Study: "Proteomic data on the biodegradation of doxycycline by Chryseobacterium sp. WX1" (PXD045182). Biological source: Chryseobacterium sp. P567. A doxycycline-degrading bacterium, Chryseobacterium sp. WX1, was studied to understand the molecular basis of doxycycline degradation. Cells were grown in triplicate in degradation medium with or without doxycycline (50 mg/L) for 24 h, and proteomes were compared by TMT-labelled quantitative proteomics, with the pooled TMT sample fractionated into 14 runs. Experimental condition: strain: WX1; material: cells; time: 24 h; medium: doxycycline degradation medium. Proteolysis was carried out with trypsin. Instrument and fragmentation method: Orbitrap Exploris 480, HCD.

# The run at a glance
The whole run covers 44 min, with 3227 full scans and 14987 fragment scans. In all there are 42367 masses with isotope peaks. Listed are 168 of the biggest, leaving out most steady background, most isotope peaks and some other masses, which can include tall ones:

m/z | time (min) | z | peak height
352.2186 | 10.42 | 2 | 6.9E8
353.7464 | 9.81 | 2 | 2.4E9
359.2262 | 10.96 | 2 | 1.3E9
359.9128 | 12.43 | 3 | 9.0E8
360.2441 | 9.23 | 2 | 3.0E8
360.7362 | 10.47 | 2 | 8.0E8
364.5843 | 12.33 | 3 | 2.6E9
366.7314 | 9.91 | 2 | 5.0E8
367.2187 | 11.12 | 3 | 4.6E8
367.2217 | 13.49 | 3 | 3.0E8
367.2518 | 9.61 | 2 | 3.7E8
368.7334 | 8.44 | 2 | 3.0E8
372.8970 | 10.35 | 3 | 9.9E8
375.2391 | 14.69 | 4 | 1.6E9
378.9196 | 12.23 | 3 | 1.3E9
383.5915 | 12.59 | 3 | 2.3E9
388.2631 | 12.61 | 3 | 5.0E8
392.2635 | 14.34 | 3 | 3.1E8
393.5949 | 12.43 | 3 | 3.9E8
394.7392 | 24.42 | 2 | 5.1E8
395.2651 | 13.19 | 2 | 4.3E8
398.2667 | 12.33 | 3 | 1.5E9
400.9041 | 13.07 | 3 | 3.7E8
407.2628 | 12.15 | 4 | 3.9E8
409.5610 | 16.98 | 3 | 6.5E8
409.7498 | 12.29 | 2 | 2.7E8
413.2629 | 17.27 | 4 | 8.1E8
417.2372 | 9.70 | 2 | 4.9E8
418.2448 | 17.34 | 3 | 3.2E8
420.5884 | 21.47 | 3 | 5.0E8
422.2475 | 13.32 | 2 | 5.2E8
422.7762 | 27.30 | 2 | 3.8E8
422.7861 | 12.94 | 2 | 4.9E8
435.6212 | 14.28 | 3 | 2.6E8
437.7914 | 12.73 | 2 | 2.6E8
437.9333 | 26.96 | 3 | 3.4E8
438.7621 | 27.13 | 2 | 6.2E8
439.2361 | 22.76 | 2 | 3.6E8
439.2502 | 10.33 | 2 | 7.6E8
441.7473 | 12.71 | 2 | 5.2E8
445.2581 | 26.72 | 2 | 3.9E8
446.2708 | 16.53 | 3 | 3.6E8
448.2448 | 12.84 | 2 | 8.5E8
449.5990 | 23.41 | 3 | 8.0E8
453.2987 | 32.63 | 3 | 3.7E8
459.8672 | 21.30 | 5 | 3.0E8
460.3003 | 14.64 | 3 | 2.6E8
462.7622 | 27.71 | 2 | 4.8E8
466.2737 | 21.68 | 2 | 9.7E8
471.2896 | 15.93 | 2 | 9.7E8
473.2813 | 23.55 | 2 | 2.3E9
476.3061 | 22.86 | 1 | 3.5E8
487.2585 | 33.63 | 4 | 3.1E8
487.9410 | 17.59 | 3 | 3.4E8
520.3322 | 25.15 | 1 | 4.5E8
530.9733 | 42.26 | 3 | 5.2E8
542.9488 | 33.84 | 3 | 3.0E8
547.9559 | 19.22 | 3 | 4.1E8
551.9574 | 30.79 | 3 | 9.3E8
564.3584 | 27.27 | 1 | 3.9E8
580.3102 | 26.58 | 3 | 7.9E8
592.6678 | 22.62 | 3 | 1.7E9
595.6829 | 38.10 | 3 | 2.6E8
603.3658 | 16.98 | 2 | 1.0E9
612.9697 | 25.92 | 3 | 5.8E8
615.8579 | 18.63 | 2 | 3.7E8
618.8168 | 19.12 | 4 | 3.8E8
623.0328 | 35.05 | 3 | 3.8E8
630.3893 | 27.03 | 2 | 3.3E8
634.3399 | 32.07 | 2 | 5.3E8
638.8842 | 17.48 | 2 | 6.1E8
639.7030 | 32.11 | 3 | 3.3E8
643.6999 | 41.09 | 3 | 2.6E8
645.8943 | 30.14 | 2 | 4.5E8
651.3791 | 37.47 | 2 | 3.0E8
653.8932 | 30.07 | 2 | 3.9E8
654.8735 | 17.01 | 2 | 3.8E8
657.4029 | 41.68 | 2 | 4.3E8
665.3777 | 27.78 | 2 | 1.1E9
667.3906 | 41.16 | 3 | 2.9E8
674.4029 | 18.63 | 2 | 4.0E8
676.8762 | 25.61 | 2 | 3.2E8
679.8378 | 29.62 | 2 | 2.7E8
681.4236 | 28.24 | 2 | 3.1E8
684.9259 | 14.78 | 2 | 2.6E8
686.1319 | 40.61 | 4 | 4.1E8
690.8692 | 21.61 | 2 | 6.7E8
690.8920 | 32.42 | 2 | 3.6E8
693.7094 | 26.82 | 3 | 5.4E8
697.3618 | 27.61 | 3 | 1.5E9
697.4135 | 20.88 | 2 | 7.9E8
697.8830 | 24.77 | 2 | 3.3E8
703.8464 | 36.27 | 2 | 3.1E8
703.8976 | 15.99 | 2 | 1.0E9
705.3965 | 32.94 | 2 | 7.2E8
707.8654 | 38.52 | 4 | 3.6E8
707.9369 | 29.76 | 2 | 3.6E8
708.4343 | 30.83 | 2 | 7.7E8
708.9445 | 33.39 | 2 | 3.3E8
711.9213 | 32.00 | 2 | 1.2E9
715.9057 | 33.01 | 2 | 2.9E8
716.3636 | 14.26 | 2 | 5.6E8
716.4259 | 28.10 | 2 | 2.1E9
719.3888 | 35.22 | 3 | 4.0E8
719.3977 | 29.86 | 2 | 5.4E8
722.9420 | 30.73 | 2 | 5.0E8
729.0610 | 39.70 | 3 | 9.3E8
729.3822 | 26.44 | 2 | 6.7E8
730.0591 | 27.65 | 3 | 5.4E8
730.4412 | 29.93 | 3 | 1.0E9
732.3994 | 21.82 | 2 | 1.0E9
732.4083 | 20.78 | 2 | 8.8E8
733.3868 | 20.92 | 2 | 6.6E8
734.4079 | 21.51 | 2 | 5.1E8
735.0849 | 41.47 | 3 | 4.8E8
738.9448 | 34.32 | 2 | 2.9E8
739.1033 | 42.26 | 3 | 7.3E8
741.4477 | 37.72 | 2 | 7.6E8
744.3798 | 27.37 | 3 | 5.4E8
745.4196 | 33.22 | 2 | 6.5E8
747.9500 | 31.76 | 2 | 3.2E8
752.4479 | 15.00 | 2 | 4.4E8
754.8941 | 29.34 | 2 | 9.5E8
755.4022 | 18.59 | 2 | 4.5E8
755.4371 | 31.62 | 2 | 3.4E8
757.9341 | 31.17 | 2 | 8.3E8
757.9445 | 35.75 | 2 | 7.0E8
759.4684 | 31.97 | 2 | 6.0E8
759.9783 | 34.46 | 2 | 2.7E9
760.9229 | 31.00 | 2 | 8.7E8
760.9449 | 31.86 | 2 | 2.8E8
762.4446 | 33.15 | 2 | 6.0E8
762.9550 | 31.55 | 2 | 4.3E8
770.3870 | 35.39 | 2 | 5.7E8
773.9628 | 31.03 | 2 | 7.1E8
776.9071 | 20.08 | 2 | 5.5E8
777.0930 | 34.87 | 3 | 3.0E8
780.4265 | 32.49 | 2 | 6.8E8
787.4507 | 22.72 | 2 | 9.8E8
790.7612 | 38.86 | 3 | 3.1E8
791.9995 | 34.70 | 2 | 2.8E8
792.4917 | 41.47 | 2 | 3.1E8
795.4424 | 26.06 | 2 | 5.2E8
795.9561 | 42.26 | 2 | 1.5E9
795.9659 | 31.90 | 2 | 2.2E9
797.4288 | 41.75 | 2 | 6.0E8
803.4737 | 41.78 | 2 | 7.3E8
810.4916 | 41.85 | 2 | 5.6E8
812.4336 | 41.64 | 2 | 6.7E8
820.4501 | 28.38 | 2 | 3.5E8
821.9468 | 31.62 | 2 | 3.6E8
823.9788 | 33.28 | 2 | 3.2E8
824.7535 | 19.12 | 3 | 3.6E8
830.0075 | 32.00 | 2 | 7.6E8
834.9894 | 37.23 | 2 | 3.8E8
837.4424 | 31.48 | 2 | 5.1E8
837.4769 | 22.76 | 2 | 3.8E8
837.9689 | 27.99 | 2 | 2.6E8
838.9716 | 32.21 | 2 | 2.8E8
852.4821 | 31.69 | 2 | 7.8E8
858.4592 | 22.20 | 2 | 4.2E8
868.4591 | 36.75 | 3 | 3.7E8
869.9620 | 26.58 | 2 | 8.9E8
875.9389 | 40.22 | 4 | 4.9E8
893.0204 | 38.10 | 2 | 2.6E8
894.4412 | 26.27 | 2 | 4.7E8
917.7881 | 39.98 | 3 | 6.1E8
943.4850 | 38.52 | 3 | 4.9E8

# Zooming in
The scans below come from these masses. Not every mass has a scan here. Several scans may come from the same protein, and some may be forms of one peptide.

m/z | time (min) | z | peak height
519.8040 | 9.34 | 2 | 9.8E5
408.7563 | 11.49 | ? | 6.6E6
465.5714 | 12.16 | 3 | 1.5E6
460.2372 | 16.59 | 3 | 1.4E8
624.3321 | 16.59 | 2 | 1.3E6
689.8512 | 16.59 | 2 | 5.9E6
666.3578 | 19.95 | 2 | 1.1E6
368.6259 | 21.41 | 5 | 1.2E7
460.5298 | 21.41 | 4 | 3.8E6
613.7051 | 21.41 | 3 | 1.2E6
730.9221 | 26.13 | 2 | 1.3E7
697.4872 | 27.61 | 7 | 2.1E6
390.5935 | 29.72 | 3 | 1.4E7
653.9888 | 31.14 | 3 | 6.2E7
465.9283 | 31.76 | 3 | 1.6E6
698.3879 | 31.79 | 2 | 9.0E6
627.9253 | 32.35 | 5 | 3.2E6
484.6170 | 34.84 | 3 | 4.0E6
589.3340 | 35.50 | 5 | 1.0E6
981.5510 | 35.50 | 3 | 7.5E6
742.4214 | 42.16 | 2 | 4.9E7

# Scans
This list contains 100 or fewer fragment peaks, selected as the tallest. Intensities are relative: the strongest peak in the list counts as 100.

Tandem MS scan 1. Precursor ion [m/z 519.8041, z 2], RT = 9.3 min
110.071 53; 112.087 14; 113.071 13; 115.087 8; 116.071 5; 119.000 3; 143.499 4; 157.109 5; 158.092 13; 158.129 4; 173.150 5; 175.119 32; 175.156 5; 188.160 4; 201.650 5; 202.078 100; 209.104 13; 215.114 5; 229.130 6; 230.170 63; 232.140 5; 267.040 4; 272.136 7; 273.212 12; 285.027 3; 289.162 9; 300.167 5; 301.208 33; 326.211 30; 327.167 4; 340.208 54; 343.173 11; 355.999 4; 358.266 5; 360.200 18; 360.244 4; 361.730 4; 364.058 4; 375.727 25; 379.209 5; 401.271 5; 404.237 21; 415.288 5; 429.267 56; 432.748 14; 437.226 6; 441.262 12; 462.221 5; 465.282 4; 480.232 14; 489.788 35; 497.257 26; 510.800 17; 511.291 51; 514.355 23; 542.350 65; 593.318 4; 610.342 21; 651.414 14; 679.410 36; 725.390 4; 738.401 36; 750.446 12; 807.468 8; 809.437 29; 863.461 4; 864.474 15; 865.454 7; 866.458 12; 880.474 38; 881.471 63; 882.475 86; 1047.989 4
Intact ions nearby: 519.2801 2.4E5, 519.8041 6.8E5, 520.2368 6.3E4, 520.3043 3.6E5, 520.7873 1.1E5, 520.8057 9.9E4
Labelled peaks: 175.119 = y1 +R, 232.140 = y2 +G, 289.162 = y3 +G, 360.200 = y4 +A, 497.257 = y5 +H, 610.342 = y6 +I, 738.401 = y7 +Q, 301.208 = b1 +[TMT6plex]-A, 429.267 = b2 +Q, 542.350 = b3 +I, 679.410 = b4 +H, 340.208 = b4++, 750.446 = b5 +A, 375.727 = b5++, 807.468 = b6 +G, 404.237 = b6++, 432.748 = b7++ +G, 157.109 = y1-H2O, 158.092 = y1-NH3, 215.114 = y2-NH3, 272.136 = y3-NH3, 343.173 = y4-NH3, 480.232 = y5-NH3, 593.318 = y6-NH3, 273.212 = a1, 401.271 = a2, 514.355 = a3, 651.414 = a4, 510.800 = parent-H2O++, 511.291 = parent-NH3++, 209.104 = int(HA), 379.209 = int(QIH), 110.071 = Imm-H, 112.087 = Imm-R-NH3, 230.170 = intact tag
Ranking:
  [TMT6plex]-AQIHAGGR - 99%
From: Succinate--CoA ligase [ADP-forming] subunit beta (sucC, A0A411DKH7, Chryseobacterium indologenes)

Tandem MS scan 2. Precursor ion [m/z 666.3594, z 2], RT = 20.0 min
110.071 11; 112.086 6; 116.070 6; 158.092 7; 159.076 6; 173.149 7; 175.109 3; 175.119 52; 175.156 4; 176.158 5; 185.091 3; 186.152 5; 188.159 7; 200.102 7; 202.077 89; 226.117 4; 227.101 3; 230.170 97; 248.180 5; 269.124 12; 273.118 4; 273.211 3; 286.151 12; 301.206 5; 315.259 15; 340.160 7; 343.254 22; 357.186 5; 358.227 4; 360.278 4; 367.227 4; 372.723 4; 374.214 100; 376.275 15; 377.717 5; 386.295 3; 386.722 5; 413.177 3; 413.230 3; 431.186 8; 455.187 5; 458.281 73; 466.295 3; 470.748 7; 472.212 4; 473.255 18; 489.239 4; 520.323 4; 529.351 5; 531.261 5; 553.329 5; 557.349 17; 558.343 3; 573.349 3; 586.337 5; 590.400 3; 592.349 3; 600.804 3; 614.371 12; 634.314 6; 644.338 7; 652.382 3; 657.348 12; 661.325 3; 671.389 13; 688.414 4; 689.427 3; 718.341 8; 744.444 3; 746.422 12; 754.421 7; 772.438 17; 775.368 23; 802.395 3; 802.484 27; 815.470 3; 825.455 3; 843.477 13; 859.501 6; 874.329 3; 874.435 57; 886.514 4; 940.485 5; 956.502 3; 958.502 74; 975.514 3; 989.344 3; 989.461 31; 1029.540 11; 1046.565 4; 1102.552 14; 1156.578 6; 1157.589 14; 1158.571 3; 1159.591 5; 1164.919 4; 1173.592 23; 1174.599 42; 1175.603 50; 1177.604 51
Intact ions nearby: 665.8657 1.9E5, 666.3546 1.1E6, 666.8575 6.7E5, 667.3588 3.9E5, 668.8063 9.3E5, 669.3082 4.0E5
Labelled peaks: 175.119 = y1 +R, 374.214 = y3 +AQ, 489.239 = y4 +D, 661.325 = y6 +TA, 718.341 = y7 +G, 775.368 = y8 +G, 874.435 = y9 +V, 989.461 = y10 +D, 343.254 = b1 +[TMT6plex]-L, 458.281 = b2 +D, 557.349 = b3 +V, 614.371 = b4 +G, 671.389 = b5 +G, 772.438 = b6 +T, 843.477 = b7 +A, 958.502 = b8 +D, 1029.540 = b9 +A, 1157.589 = b10 +Q, 158.092 = y1-NH3, 286.151 = y2-NH3, 357.186 = y3-NH3, 472.212 = y4-NH3, 754.421 = b6-H2O, 940.485 = b8-H2O, 315.259 = a1, 529.351 = a3, 744.444 = a6, 657.348 = parent-H2O++, 159.076 = int(GT), 200.102 = int(AQ), 112.086 = Imm-R-NH3, 230.170 = intact tag
Ranking:
  [TMT6plex]-LDVGGTADAQR - 99%
From: Succinate--CoA ligase [ADP-forming] subunit beta (sucC, A0A411DKH7, Chryseobacterium indologenes)

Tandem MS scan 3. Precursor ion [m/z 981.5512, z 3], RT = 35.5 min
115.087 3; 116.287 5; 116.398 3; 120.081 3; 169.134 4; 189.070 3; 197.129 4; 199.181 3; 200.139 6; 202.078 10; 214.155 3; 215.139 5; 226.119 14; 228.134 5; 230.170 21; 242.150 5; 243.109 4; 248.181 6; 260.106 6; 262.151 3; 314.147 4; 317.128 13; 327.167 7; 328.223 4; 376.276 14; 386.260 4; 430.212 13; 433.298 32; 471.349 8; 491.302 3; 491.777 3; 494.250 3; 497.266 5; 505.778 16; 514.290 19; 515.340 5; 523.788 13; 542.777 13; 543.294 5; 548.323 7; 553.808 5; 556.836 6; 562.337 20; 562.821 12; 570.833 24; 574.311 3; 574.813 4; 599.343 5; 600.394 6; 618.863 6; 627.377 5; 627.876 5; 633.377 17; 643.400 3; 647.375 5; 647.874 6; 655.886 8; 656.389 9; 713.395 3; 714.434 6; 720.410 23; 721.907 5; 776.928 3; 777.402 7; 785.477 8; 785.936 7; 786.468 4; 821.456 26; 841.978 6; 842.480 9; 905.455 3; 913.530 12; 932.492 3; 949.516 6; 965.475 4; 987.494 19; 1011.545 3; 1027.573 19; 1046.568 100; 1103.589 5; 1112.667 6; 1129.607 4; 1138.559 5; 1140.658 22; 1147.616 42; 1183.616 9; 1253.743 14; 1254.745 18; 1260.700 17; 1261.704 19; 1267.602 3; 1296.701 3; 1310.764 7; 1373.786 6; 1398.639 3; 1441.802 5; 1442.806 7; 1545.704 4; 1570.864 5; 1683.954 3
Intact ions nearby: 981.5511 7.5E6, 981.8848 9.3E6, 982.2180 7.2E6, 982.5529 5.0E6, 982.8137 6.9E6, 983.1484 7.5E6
Labelled peaks: 376.276 = y1 +K[TMT6plex], 433.298 = y2 +G, 562.337 = y3 +E, 633.377 = y4 +A, 720.410 = y5 +S, 821.456 = y6 +T, 949.516 = y7 +Q, 1046.568 = y8 +P, 523.788 = y8++, 1147.616 = y9 +T, 574.311 = y9++, 1260.700 = y10 +I, 1373.786 = y11 +L, 471.349 = b2 +LK[TMT6plex], 600.394 = b3 +E, 714.434 = b4 +N, 785.477 = b5 +A, 913.530 = b6 +Q, 1027.573 = b7 +N, 514.290 = b7++, 1140.658 = b8 +I, 570.833 = b8++, 1253.743 = b9 +I, 627.377 = b9++, 1310.764 = b10 +G, 655.886 = b10++, 1441.802 = b11 +M, 841.978 = b13++ +QL, 932.492 = y7-NH3, 1129.607 = y9-H2O, 505.778 = b7-NH3++, 618.863 = b9-NH3++, 647.375 = b10-NH3++, 776.928 = b12-NH3++, 1112.667 = a8, 189.070 = int(GM), 197.129 = int(IT-H2O), 200.139 = int(NI-CO), 214.155 = int(QL-CO), 215.139 = int(IT), 226.119 = int(PQ), 228.134 = int(NI), 242.150 = int(QL), 243.109 = int(QN), 260.106 = int(MQ), 314.147 = int(NAQ), 317.128 = int(GMQ), 327.167 = int(TPQ), 328.223 = int(LIT), 430.212 = int(IGMQ), 230.170 = intact tag, 574.813 = y9++ iso1, 627.876 = b9++ iso1, 647.874 = b10-NH3++ iso1, 656.389 = b10++ iso1, 842.480 = b13++ iso1, 1254.745 = b9 iso1, 1261.704 = y10 iso1, 1442.806 = b11 iso1
Ranking:
  LK[TMT6plex]ENAQNIIGMQLITPQTSAEGK[TMT6plex] - 99%
From: Succinate--CoA ligase [ADP-forming] subunit beta (sucC, A0A411DKH7, Chryseobacterium indologenes)

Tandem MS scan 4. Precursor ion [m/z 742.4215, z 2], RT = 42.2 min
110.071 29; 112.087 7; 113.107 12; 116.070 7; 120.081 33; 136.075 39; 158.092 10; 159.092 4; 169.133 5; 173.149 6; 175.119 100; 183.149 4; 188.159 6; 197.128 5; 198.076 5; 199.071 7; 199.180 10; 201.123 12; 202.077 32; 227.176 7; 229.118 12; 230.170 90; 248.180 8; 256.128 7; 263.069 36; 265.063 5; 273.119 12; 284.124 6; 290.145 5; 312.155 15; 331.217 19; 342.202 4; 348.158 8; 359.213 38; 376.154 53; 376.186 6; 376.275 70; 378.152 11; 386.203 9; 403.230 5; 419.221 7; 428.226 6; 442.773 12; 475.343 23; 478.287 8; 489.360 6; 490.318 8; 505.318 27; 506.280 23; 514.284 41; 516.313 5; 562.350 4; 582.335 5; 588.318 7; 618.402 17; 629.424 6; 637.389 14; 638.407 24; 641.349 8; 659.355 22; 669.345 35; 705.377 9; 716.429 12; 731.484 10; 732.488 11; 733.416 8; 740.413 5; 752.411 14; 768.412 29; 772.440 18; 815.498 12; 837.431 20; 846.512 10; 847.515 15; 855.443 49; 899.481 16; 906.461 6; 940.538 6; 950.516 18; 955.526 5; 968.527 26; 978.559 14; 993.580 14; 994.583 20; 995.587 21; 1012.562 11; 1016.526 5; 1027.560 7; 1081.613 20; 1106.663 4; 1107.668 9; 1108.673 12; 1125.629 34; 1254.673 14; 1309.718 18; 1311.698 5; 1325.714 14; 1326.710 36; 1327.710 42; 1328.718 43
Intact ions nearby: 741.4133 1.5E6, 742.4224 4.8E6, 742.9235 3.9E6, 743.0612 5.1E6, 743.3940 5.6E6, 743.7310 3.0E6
Labelled peaks: 175.119 = y1 +R, 290.145 = y2 +D, 403.230 = y3 +L, 516.313 = y4 +L, 716.429 = y6 +SI, 815.498 = y7 +V, 978.559 = y8 +Y, 1125.629 = y9 +F, 359.213 = b1 +[TMT6plex]-E, 506.280 = b2 +F, 669.345 = b3 +Y, 768.412 = b4 +V, 855.443 = b5 +S, 968.527 = b6 +I, 1081.613 = b7 +L, 1309.718 = b9 +LD, 158.092 = y1-NH3, 273.119 = y2-NH3, 386.203 = y3-NH3, 837.431 = b5-H2O, 950.516 = b6-H2O, 331.217 = a1, 478.287 = a2, 641.349 = a3, 740.413 = a4, 940.538 = a6, 733.416 = parent-H2O++, 342.202 = int(LLD), 112.087 = Imm-R-NH3, 120.081 = Imm-F, 136.075 = Imm-Y, 230.170 = intact tag
Ranking:
  [TMT6plex]-EFYVSILLDR - 99%
From: Succinate--CoA ligase [ADP-forming] subunit beta (sucC, A0A411DKH7, Chryseobacterium indologenes)

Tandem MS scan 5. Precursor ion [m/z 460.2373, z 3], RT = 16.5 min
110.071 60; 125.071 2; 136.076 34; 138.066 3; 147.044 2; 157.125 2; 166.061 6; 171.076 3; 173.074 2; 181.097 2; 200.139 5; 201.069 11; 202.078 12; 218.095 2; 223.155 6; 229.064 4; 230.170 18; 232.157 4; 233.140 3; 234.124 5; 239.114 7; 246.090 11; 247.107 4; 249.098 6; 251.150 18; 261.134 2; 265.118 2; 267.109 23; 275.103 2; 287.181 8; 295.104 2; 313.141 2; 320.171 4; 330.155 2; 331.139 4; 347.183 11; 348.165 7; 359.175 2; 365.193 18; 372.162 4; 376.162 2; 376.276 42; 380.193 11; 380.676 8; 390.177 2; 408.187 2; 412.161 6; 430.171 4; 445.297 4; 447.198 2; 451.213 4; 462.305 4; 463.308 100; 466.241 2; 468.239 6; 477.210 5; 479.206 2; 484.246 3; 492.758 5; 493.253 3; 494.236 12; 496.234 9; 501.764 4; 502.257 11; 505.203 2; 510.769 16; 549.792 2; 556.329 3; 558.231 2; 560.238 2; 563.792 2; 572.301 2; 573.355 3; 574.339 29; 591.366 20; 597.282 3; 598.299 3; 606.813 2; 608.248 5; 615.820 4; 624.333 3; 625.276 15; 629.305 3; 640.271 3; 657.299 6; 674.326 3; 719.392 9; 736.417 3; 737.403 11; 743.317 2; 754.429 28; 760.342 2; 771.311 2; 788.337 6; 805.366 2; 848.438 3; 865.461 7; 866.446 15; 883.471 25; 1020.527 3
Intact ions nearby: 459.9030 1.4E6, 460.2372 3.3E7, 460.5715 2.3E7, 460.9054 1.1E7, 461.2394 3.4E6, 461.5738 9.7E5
Labelled peaks: 376.276 = y1 +K[TMT6plex], 463.308 = y2 +S, 232.157 = y2++, 591.366 = y3 +Q, 754.429 = y4 +Y, 883.471 = y5 +E, 1020.527 = y6 +H, 510.769 = y6++, 624.333 = y8++ +NL, 246.090 = b2 +MN, 359.175 = b3 +L, 496.234 = b4 +H, 625.276 = b5 +E, 313.141 = b5++, 788.337 = b6 +Y, 445.297 = y2-H2O, 223.155 = y2-H2O++, 573.355 = y3-H2O, 574.339 = y3-NH3, 287.181 = y3-H2O++, 736.417 = y4-H2O, 737.403 = y4-NH3, 865.461 = y5-H2O, 866.446 = y5-NH3, 501.764 = y6-H2O++, 502.257 = y6-NH3++, 615.820 = y8-NH3++, 229.064 = b2-NH3, 479.206 = b4-NH3, 608.248 = b5-NH3, 771.311 = b6-NH3, 218.095 = a2, 468.239 = a4, 597.282 = a5, 760.342 = a6, 239.114 = int(HE-CO), 249.098 = int(HE-H2O), 251.150 = int(LH), 267.109 = int(HE), 365.193 = int(NLH), 380.193 = int(LHE), 412.161 = int(HEY-H2O), 430.171 = int(HEY), 494.236 = int(NLHE), 558.231 = int(HEYQ), 110.071 = Imm-H, 136.076 = Imm-Y, 230.170 = intact tag
Ranking:
  MNLHEYQSK[TMT6plex] - 99%
From: Succinate--CoA ligase [ADP-forming] subunit beta (sucC, A0A411DKH7, Chryseobacterium indologenes)

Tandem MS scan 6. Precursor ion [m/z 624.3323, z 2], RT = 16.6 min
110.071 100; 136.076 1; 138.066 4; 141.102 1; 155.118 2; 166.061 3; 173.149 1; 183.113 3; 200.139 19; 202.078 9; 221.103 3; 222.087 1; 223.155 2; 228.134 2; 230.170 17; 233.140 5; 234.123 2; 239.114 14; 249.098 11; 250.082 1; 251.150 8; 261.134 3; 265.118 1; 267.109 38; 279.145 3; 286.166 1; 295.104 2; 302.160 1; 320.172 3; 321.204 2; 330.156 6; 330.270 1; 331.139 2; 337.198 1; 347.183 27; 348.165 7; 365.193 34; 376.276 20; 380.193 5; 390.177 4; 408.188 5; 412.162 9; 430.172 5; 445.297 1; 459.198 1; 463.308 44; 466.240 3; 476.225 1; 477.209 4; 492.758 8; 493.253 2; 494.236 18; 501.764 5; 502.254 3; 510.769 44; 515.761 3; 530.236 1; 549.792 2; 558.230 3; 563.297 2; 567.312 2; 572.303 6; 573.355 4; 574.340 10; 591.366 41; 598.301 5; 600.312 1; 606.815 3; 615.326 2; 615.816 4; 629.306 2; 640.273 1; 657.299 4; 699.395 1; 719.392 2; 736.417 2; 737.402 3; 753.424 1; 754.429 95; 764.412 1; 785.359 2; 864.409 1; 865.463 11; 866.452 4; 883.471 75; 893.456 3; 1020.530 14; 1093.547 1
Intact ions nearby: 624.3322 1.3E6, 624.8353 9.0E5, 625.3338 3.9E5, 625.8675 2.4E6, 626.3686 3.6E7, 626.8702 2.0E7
Relative to scan 5, the neutral mass is about 131.04 Da lighter. Recurring here: scan 5's y1, y2, y3, y4, y5, y6 and y6++. Moved by the same mass: that scan's b3 to 228.134 (b2 here), b4 to 365.193 (b3 here), b5 to 494.236 (b4 here), b6 to 657.299 (b5 here).
Labelled peaks: 376.276 = y1 +K[TMT6plex], 463.308 = y2 +S, 591.366 = y3 +Q, 754.429 = y4 +Y, 883.471 = y5 +E, 1020.530 = y6 +H, 510.769 = y6++, 567.312 = y7++ +L, 228.134 = b2 +NL, 365.193 = b3 +H, 494.236 = b4 +E, 657.299 = b5 +Y, 785.359 = b6 +Q, 445.297 = y2-H2O, 573.355 = y3-H2O, 574.340 = y3-NH3, 736.417 = y4-H2O, 737.402 = y4-NH3, 865.463 = y5-H2O, 866.452 = y5-NH3, 501.764 = y6-H2O++, 502.254 = y6-NH3++, 347.183 = b3-H2O, 348.165 = b3-NH3, 476.225 = b4-H2O, 477.209 = b4-NH3, 640.273 = b5-NH3, 200.139 = a2, 337.198 = a3, 466.240 = a4, 629.306 = a5, 615.326 = parent-H2O++, 615.816 = parent-NH3++, 223.155 = int(LH-CO), 239.114 = int(HE-CO), 249.098 = int(HE-H2O), 251.150 = int(LH), 267.109 = int(HE), 380.193 = int(LHE), 412.162 = int(HEY-H2O), 430.172 = int(HEY), 558.230 = int(HEYQ), 110.071 = Imm-H, 136.076 = Imm-Y, 230.170 = intact tag
Ranking:
  NLHEYQSK[TMT6plex] - 99%
From: Succinate--CoA ligase [ADP-forming] subunit beta (sucC, A0A411DKH7, Chryseobacterium indologenes)

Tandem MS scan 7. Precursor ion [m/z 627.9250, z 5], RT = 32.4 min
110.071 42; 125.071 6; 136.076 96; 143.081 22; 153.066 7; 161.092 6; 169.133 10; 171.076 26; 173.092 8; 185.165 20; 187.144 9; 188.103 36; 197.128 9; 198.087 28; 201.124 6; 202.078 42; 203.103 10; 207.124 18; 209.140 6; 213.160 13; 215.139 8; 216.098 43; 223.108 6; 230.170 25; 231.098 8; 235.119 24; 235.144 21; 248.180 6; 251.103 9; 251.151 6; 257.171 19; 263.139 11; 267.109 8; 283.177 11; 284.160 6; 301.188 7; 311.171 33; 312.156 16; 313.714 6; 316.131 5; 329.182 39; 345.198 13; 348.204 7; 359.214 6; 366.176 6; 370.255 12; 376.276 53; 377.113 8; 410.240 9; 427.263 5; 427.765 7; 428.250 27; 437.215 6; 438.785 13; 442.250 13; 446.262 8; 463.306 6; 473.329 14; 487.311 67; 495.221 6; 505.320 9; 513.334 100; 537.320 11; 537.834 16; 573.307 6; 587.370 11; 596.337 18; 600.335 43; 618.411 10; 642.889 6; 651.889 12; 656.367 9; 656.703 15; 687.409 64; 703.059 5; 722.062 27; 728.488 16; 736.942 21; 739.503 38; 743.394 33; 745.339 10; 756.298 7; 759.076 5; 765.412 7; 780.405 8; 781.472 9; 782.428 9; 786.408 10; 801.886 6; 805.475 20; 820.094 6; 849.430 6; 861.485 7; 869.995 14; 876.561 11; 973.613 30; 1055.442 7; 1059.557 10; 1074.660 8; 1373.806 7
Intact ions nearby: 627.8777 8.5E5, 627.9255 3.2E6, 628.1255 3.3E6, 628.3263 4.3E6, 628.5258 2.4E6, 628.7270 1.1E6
Labelled peaks: 376.276 = y1 +K[TMT6plex], 513.334 = y2 +H, 257.171 = y2++, 313.714 = y3++ +I, 739.503 = y4 +L, 370.255 = y4++, 876.561 = y5 +H, 438.785 = y5++, 973.613 = y6 +P, 487.311 = y6++, 1074.660 = y7 +T, 537.834 = y7++, 587.370 = y8++ +V, 651.889 = y9++ +E, 1373.806 = y10 +A, 687.409 = y10++, 736.942 = y11++ +V, 805.475 = y12++ +H, 537.320 = y12+++, 869.995 = y13++ +E, 656.367 = y15+++ +DI, 743.394 = y18+++ +GGM[Oxidation], 786.408 = y19+++ +E, 820.094 = y20+++ +T, 216.098 = b2 +NT, 329.182 = b3 +I, 428.250 = b4 +V, 642.889 = y9-H2O++, 861.485 = y13-NH3++, 198.087 = b2-H2O, 311.171 = b3-H2O, 312.156 = b3-NH3, 410.240 = b4-H2O, 573.307 = b5-H2O, 188.103 = a2, 301.188 = a3, 185.165 = int(IV-CO), 187.144 = int(TI-CO), 197.128 = int(TI-H2O), 201.124 = int(VT), 203.103 = int(TE-CO), 207.124 = int(PH-CO), 213.160 = int(IV), 215.139 = int(TI), 223.108 = int(YS-CO), 231.098 = int(TE), 235.119 = int(PH), 235.144 = int(VY-CO), 251.103 = int(YS), 251.151 = int(HL), 263.139 = int(VY), 267.109 = int(EH), 348.204 = int(PHL), 366.176 = int(EHV), 377.113 = int(GGM[Oxidation]D), 437.215 = int(EHVA), 495.221 = int(DIEH), 110.071 = Imm-H, 136.076 = Imm-Y, 230.170 = intact tag, 656.703 = y15+++ iso1
Ranking:
  NTIVYSTEGGM[Oxidation]DIEHVAEVTPHLIHK[TMT6plex] - 99%
From: Succinate--CoA ligase [ADP-forming] subunit beta (sucC, A0A411DKH7, Chryseobacterium indologenes)

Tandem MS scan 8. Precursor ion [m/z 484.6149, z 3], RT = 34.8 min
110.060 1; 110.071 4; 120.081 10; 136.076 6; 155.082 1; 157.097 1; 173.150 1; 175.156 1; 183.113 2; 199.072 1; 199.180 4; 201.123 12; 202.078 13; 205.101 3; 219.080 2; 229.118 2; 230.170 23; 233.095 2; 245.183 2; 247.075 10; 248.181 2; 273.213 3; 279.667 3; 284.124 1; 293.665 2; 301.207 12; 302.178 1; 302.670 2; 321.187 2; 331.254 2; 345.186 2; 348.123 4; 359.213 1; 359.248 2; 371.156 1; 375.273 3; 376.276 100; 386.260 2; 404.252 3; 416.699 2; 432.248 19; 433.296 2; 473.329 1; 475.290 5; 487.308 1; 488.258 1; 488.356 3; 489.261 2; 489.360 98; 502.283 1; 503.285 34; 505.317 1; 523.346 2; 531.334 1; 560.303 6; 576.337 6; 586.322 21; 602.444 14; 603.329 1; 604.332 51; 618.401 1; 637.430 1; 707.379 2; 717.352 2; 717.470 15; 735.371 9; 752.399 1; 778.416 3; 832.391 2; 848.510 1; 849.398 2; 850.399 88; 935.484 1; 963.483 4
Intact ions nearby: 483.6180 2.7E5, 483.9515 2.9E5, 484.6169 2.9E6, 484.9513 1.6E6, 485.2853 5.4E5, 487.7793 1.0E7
Labelled peaks: 376.276 = y1 +K[TMT6plex], 489.360 = y2 +I, 245.183 = y2++, 602.444 = y3 +I, 717.470 = y4 +D, 848.510 = y5 +M, 301.207 = b1 +[TMT6plex]-A, 432.248 = b2 +M, 503.285 = b3 +A, 604.332 = b4 +T, 735.371 = b5 +M, 850.399 = b6 +D, 963.483 = b7 +I, 359.248 = y1-NH3, 502.283 = y7-NH3++, 586.322 = b4-H2O, 832.391 = b6-H2O, 273.213 = a1, 404.252 = a2, 576.337 = a4, 707.379 = a5, 935.484 = a7, 201.123 = int(DI-CO), 205.101 = int(TM-CO), 219.080 = int(MD-CO), 229.118 = int(DI), 233.095 = int(TM), 247.075 = int(MD), 348.123 = int(TMD), 230.170 = intact tag
Ranking:
  [TMT6plex]-AMATMDIIK[TMT6plex] - 99%
From: Succinate--CoA ligase [ADP-forming] subunit beta (sucC, A0A411DKH7, Chryseobacterium indologenes)

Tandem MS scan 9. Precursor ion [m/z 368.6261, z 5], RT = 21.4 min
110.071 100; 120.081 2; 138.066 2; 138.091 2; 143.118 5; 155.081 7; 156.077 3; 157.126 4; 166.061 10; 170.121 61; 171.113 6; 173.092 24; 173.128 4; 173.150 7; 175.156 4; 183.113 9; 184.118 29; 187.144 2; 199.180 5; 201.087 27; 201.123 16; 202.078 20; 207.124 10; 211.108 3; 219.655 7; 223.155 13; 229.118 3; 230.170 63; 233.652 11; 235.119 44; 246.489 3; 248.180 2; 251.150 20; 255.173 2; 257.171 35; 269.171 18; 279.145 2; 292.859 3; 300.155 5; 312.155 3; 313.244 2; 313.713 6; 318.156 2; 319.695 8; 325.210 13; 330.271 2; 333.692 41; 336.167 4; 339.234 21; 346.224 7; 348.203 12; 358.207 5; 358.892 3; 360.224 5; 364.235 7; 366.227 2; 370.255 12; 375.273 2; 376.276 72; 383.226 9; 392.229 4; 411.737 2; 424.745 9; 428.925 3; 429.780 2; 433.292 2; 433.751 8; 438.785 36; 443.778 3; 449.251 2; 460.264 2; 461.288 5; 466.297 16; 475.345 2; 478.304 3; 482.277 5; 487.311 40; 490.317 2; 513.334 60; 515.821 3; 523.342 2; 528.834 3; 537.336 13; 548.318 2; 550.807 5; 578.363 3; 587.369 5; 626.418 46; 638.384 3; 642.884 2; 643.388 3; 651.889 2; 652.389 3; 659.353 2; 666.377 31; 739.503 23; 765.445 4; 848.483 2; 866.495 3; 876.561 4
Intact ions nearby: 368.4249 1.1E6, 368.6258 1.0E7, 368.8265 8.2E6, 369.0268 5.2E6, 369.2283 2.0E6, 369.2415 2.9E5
Relative to scan 7, this peptide measures about 1296.49 Da lighter. Shared peaks include that scan's y3++, y4, y4++, y5, y5++, y6++, y8++ and y9++.
Labelled peaks: 376.276 = y1 +K[TMT6plex], 513.334 = y2 +H, 257.171 = y2++, 626.418 = y3 +I, 313.713 = y3++, 739.503 = y4 +L, 370.255 = y4++, 876.561 = y5 +H, 438.785 = y5++, 292.859 = y5+++, 487.311 = y6++ +P, 325.210 = y6+++, 358.892 = y7+++ +T, 587.369 = y8++ +V, 651.889 = y9++ +E, 184.118 = b1++ +[TMT6plex]-H, 466.297 = b2 +V, 233.652 = b2++, 537.336 = b3 +A, 269.171 = b3++, 666.377 = b4 +E, 333.692 = b4++, 765.445 = b5 +V, 383.226 = b5++, 866.495 = b6 +T, 433.751 = b6++, 482.277 = b7++ +P, 550.807 = b8++ +H, 528.834 = y7-H2O++, 578.363 = y8-H2O++, 642.884 = y9-H2O++, 848.483 = b6-H2O, 424.745 = b6-H2O++, 339.234 = a1, 638.384 = a4, 143.118 = int(VA-CO), 171.113 = int(VA), 173.092 = int(AE-CO), 173.128 = int(VT-CO), 183.113 = int(VT-H2O), 201.087 = int(AE), 201.123 = int(VT), 207.124 = int(PH-CO), 211.108 = int(EV-H2O), 223.155 = int(HL-CO), 229.118 = int(EV), 235.119 = int(PH), 251.150 = int(HL), 300.155 = int(VAE), 318.156 = int(TPH-H2O), 336.167 = int(TPH), 348.203 = int(PHL), 364.235 = int(HLI), 449.251 = int(TPHL), 461.288 = int(PHLI), 110.071 = Imm-H, 230.170 = intact tag, 643.388 = y9-H2O++ iso1, 652.389 = y9++ iso1
Ranking:
  [TMT6plex]-HVAEVTPHLIHK[TMT6plex] - 99%
From: Succinate--CoA ligase [ADP-forming] subunit beta (sucC, A0A411DKH7, Chryseobacterium indologenes)

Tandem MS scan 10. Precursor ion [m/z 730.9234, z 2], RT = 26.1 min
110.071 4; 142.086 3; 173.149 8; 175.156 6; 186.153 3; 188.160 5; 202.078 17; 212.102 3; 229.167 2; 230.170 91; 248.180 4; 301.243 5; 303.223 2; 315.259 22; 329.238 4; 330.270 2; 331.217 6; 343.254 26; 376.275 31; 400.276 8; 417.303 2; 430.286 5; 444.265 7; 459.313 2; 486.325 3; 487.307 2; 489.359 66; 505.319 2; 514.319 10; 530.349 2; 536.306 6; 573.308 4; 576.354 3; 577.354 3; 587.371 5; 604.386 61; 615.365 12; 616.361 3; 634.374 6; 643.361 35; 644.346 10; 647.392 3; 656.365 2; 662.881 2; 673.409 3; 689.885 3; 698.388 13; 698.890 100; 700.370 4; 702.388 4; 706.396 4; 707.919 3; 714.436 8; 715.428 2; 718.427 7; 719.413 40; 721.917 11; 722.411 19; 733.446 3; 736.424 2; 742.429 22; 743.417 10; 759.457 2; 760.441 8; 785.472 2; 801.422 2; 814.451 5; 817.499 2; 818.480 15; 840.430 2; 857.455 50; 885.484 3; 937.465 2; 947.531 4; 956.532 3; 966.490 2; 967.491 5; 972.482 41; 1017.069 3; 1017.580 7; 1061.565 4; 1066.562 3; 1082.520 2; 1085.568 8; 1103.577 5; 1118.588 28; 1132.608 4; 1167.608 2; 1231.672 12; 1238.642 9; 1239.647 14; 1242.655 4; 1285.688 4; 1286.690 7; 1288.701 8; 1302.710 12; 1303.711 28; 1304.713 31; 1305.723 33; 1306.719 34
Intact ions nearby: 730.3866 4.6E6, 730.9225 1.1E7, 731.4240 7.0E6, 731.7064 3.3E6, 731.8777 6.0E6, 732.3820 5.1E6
Labelled peaks: 376.275 = y1 +K[TMT6plex], 505.319 = y2 +E, 576.354 = y3 +A, 647.392 = y4 +A, 718.427 = y5 +A, 817.499 = y6 +V, 1017.580 = y8 +EA, 1132.608 = y9 +D, 329.238 = b1 +[TMT6plex]-V, 444.265 = b2 +D, 573.308 = b3 +E, 644.346 = b4 +A, 743.417 = b5 +V, 814.451 = b6 +A, 885.484 = b7 +A, 956.532 = b8 +A, 1085.568 = b9 +E, 487.307 = y2-H2O, 301.243 = a1, 721.917 = parent-H2O++, 722.411 = parent-NH3++, 230.170 = intact tag
Ranking:
  [TMT6plex]-VDEAVAAAEK[TMT6plex] - 90%
From: Succinate--CoA ligase [ADP-forming] subunit beta (sucC, A0A411DKH7, Chryseobacterium indologenes)

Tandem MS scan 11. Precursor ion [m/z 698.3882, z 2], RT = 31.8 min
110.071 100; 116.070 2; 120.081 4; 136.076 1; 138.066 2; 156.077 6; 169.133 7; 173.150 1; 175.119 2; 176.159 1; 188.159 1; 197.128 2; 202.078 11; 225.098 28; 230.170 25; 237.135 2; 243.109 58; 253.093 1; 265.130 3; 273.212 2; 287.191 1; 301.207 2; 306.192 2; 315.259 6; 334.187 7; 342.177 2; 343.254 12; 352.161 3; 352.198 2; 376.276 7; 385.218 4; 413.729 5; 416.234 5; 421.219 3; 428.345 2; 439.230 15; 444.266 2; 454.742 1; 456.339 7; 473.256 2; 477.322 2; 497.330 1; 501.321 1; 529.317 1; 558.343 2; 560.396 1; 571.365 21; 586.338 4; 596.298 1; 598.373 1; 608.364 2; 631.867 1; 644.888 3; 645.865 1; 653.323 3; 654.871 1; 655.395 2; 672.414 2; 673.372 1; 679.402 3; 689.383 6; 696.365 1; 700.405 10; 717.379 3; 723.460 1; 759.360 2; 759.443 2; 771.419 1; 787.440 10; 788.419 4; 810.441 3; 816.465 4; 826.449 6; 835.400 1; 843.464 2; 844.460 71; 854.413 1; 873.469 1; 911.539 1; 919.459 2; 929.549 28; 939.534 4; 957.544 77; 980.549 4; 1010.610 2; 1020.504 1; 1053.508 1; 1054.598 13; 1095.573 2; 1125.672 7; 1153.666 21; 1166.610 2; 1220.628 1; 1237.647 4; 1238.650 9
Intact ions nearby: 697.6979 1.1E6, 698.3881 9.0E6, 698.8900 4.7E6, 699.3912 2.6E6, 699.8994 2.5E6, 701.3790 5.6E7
Labelled peaks: 243.109 = y2 +HS, 342.177 = y3 +V, 439.230 = y4 +P, 696.365 = y7 +SGL, 343.254 = b1 +[TMT6plex]-L, 456.339 = b2 +I, 571.365 = b3 +D, 700.405 = b4 +E, 787.440 = b5 +S, 844.460 = b6 +G, 957.544 = b7 +L, 1054.598 = b8 +P, 1153.666 = b9 +V, 645.865 = b10++ +H, 225.098 = y2-H2O, 421.219 = y4-H2O, 826.449 = b6-H2O, 939.534 = b7-H2O, 315.259 = a1, 428.345 = a2, 672.414 = a4, 759.443 = a5, 816.465 = a6, 929.549 = a7, 1125.672 = a9, 689.383 = parent-H2O++, 169.133 = int(PV-CO), 197.128 = int(PV), 237.135 = int(VH), 334.187 = int(PVH), 110.071 = Imm-H, 230.170 = intact tag
Ranking:
  [TMT6plex]-LIDESGLPVHS - 99%
From: Succinate--CoA ligase [ADP-forming] subunit beta (sucC, A0A411DKH7, Chryseobacterium indologenes)

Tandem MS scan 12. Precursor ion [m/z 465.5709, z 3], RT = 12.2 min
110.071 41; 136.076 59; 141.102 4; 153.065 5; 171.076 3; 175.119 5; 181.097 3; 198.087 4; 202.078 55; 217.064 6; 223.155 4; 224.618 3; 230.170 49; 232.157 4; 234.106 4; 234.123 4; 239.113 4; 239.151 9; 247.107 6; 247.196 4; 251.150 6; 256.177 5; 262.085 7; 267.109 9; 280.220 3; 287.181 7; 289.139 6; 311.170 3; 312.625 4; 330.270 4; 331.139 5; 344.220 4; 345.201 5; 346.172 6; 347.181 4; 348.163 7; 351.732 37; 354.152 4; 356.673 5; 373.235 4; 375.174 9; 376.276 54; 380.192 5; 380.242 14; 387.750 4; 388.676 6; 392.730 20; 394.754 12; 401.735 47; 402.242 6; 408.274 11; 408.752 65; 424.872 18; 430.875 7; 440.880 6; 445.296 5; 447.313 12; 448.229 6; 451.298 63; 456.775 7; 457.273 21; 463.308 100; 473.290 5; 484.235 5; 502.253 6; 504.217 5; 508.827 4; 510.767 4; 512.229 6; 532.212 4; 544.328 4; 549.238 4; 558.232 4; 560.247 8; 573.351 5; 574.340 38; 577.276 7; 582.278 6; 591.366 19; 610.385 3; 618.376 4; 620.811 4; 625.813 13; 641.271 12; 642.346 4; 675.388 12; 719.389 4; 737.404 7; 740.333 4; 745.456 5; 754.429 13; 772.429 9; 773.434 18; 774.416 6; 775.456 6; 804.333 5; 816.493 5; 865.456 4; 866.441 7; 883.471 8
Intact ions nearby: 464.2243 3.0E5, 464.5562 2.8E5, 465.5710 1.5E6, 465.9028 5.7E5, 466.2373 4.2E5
Relative to scan 5, this peptide measures about 16.00 Da heavier. Shared peaks include scan 5's y1, y2, y2++, y3, y4, y5 and y6++. Shifted by that mass: that scan's b2 to 262.085, b3 to 375.174, b4 to 512.229, b5 to 641.271, b6 to 804.333.
Labelled peaks: 376.276 = y1 +K[TMT6plex], 463.308 = y2 +S, 232.157 = y2++, 591.366 = y3 +Q, 754.429 = y4 +Y, 883.471 = y5 +E, 510.767 = y6++ +H, 262.085 = b2 +M[Oxidation]N, 375.174 = b3 +L, 512.229 = b4 +H, 641.271 = b5 +E, 804.333 = b6 +Y, 445.296 = y2-H2O, 223.155 = y2-H2O++, 573.351 = y3-H2O, 574.340 = y3-NH3, 287.181 = y3-H2O++, 737.404 = y4-NH3, 865.456 = y5-H2O, 866.441 = y5-NH3, 502.253 = y6-NH3++, 198.087 = b2-CH4SO, 311.170 = b3-CH4SO, 448.229 = b4-CH4SO, 577.276 = b5-CH4SO, 312.625 = b5-NH3++, 740.333 = b6-CH4SO, 484.235 = a4, 380.192 = int(LHE), 558.232 = int(HEYQ), 110.071 = Imm-H, 136.076 = Imm-Y, 230.170 = intact tag
Ranking:
  M[Oxidation]NLHEYQSK[TMT6plex] - 99%
From: Succinate--CoA ligase [ADP-forming] subunit beta (sucC, A0A411DKH7, Chryseobacterium indologenes)

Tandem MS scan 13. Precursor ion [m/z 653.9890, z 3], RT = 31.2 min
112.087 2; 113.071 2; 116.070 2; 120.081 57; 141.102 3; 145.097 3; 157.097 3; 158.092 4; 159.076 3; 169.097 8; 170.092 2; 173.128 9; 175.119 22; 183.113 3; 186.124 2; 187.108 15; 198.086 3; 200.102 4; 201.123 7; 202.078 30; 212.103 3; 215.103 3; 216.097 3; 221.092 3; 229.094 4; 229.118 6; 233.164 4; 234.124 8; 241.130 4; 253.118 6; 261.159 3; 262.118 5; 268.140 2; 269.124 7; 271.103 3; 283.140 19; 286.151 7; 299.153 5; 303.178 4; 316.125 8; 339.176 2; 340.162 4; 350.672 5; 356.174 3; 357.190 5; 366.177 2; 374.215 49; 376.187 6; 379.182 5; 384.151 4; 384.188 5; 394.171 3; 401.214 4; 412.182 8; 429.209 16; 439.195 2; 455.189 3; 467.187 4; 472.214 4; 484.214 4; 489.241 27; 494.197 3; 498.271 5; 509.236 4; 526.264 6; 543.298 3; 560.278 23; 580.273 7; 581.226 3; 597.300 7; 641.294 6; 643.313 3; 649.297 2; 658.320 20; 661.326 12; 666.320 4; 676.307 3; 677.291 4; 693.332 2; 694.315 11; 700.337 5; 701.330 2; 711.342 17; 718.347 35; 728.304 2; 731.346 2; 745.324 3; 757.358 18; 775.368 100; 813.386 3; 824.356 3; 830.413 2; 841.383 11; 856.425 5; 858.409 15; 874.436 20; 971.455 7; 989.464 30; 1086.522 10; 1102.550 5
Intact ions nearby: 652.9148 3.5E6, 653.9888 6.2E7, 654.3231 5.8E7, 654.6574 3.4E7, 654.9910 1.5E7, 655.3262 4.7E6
Against scan 2, the neutral mass is about 628.24 Da heavier. The peaks in common include that scan's y1, y3, y4, y6, y7, y8, y9 and y10. Moved by the same mass: that scan's b2 to 1086.522 (b11 here).
Labelled peaks: 175.119 = y1 +R, 303.178 = y2 +Q, 374.215 = y3 +A, 489.241 = y4 +D, 560.278 = y5 +A, 661.326 = y6 +T, 718.347 = y7 +G, 775.368 = y8 +G, 874.436 = y9 +V, 989.464 = y10 +D, 1102.550 = y11 +L, 201.123 = b2 +LS, 429.209 = b5 +GGN, 526.264 = b6 +P, 597.300 = b7 +A, 711.342 = b8 +N, 858.409 = b9 +F, 1086.522 = b11 +LD, 158.092 = y1-NH3, 286.151 = y2-NH3, 357.190 = y3-NH3, 472.214 = y4-NH3, 643.313 = y6-H2O, 700.337 = y7-H2O, 350.672 = y7-H2O++, 757.358 = y8-H2O, 379.182 = y8-H2O++, 856.425 = y9-H2O, 971.455 = y10-H2O, 183.113 = b2-H2O, 412.182 = b5-NH3, 509.236 = b6-NH3, 580.273 = b7-NH3, 693.332 = b8-H2O, 694.315 = b8-NH3, 841.383 = b9-NH3, 173.128 = a2, 401.214 = a5, 830.413 = a9, 141.102 = int(PA-CO), 157.097 = int(VG), 159.076 = int(GT), 169.097 = int(PA), 187.108 = int(DV-CO), 198.086 = int(GGT-H2O), 200.102 = int(AQ), 212.103 = int(NP), 215.103 = int(DV), 216.097 = int(GGT), 229.094 = int(GGN), 229.118 = int(LD), 233.164 = int(FL-CO), 234.124 = int(NF-CO), 261.159 = int(FL), 262.118 = int(NF), 269.124 = int(GNP), 283.140 = int(NPA), 316.125 = int(SGGN), 340.162 = int(GNPA), 376.187 = int(FLD), 658.320 = int(PANFLD), 112.087 = Imm-R-NH3, 120.081 = Imm-F
Ranking:
  LSGGNPANFLDVGGTADAQR - 99%
From: Succinate--CoA ligase [ADP-forming] subunit beta (sucC, A0A411DKH7, Chryseobacterium indologenes)

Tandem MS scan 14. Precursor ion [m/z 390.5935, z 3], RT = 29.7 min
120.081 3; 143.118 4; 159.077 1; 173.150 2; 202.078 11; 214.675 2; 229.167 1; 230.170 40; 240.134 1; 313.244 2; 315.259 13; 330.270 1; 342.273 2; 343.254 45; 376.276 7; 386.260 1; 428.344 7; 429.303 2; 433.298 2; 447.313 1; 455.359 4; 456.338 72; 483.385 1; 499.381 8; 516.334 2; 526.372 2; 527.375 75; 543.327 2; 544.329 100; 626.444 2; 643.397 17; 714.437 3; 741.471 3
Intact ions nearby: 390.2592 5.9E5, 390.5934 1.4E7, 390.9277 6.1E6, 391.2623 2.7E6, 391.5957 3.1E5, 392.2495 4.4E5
Labelled peaks: 376.276 = y1 +K[TMT6plex], 447.313 = y2 +A, 544.329 = y3 +D[Dehydrated], 643.397 = y4 +V, 714.437 = y5 +A, 343.254 = b1 +[TMT6plex]-I, 456.338 = b2 +I, 527.375 = b3 +A, 626.444 = b4 +V, 429.303 = y2-H2O, 315.259 = a1, 428.344 = a2, 499.381 = a3, 230.170 = intact tag
Ranking:
  [TMT6plex]-IIAVD[Dehydrated]AK[TMT6plex] - 85%
From: Succinate--CoA ligase [ADP-forming] subunit beta (sucC, A0A411DKH7, Chryseobacterium indologenes)

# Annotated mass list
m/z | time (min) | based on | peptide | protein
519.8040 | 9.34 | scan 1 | [TMT6plex]-AQIHAGGR | sucC
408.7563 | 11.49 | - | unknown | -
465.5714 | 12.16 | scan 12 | M[Oxidation]NLHEYQSK[TMT6plex] | sucC
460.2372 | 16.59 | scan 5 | MNLHEYQSK[TMT6plex] | sucC
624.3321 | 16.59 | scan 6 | NLHEYQSK[TMT6plex] | sucC
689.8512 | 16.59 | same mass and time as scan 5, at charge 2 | MNLHEYQSK[TMT6plex] | sucC
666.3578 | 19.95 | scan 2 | [TMT6plex]-LDVGGTADAQR | sucC
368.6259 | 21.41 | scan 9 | [TMT6plex]-HVAEVTPHLIHK[TMT6plex] | sucC
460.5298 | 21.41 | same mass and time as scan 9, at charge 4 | [TMT6plex]-HVAEVTPHLIHK[TMT6plex] | sucC
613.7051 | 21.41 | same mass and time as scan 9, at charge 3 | [TMT6plex]-HVAEVTPHLIHK[TMT6plex] | sucC
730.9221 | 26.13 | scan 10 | [TMT6plex]-VDEAVAAAEK[TMT6plex] | sucC
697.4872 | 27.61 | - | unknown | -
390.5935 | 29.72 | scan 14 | [TMT6plex]-IIAVD[Dehydrated]AK[TMT6plex] | sucC
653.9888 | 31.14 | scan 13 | LSGGNPANFLDVGGTADAQR | sucC
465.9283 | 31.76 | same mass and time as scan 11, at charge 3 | [TMT6plex]-LIDESGLPVHS | sucC
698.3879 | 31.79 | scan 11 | [TMT6plex]-LIDESGLPVHS | sucC
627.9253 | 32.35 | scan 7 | NTIVYSTEGGM[Oxidation]DIEHVAEVTPHLIHK[TMT6plex] | sucC
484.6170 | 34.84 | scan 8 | [TMT6plex]-AMATMDIIK[TMT6plex] | sucC
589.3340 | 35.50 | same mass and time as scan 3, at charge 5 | LK[TMT6plex]ENAQNIIGMQLITPQTSAEGK[TMT6plex] | sucC
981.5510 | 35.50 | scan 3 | LK[TMT6plex]ENAQNIIGMQLITPQTSAEGK[TMT6plex] | sucC
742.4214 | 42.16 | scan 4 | [TMT6plex]-EFYVSILLDR | sucC

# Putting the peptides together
- Scans 1, 2, 3, 4, 5, 6, 7, 8, 9, 10, 11, 12, 13 and 14: 13 peptides of Succinate--CoA ligase [ADP-forming] subunit beta (sucC, A0A411DKH7, Chryseobacterium indologenes). These scans cover residues 1-9, 28-37, 51-58, 73-95, 116-125, 130-155, 218-224, 278-306 and 370-380 of its 396 residues.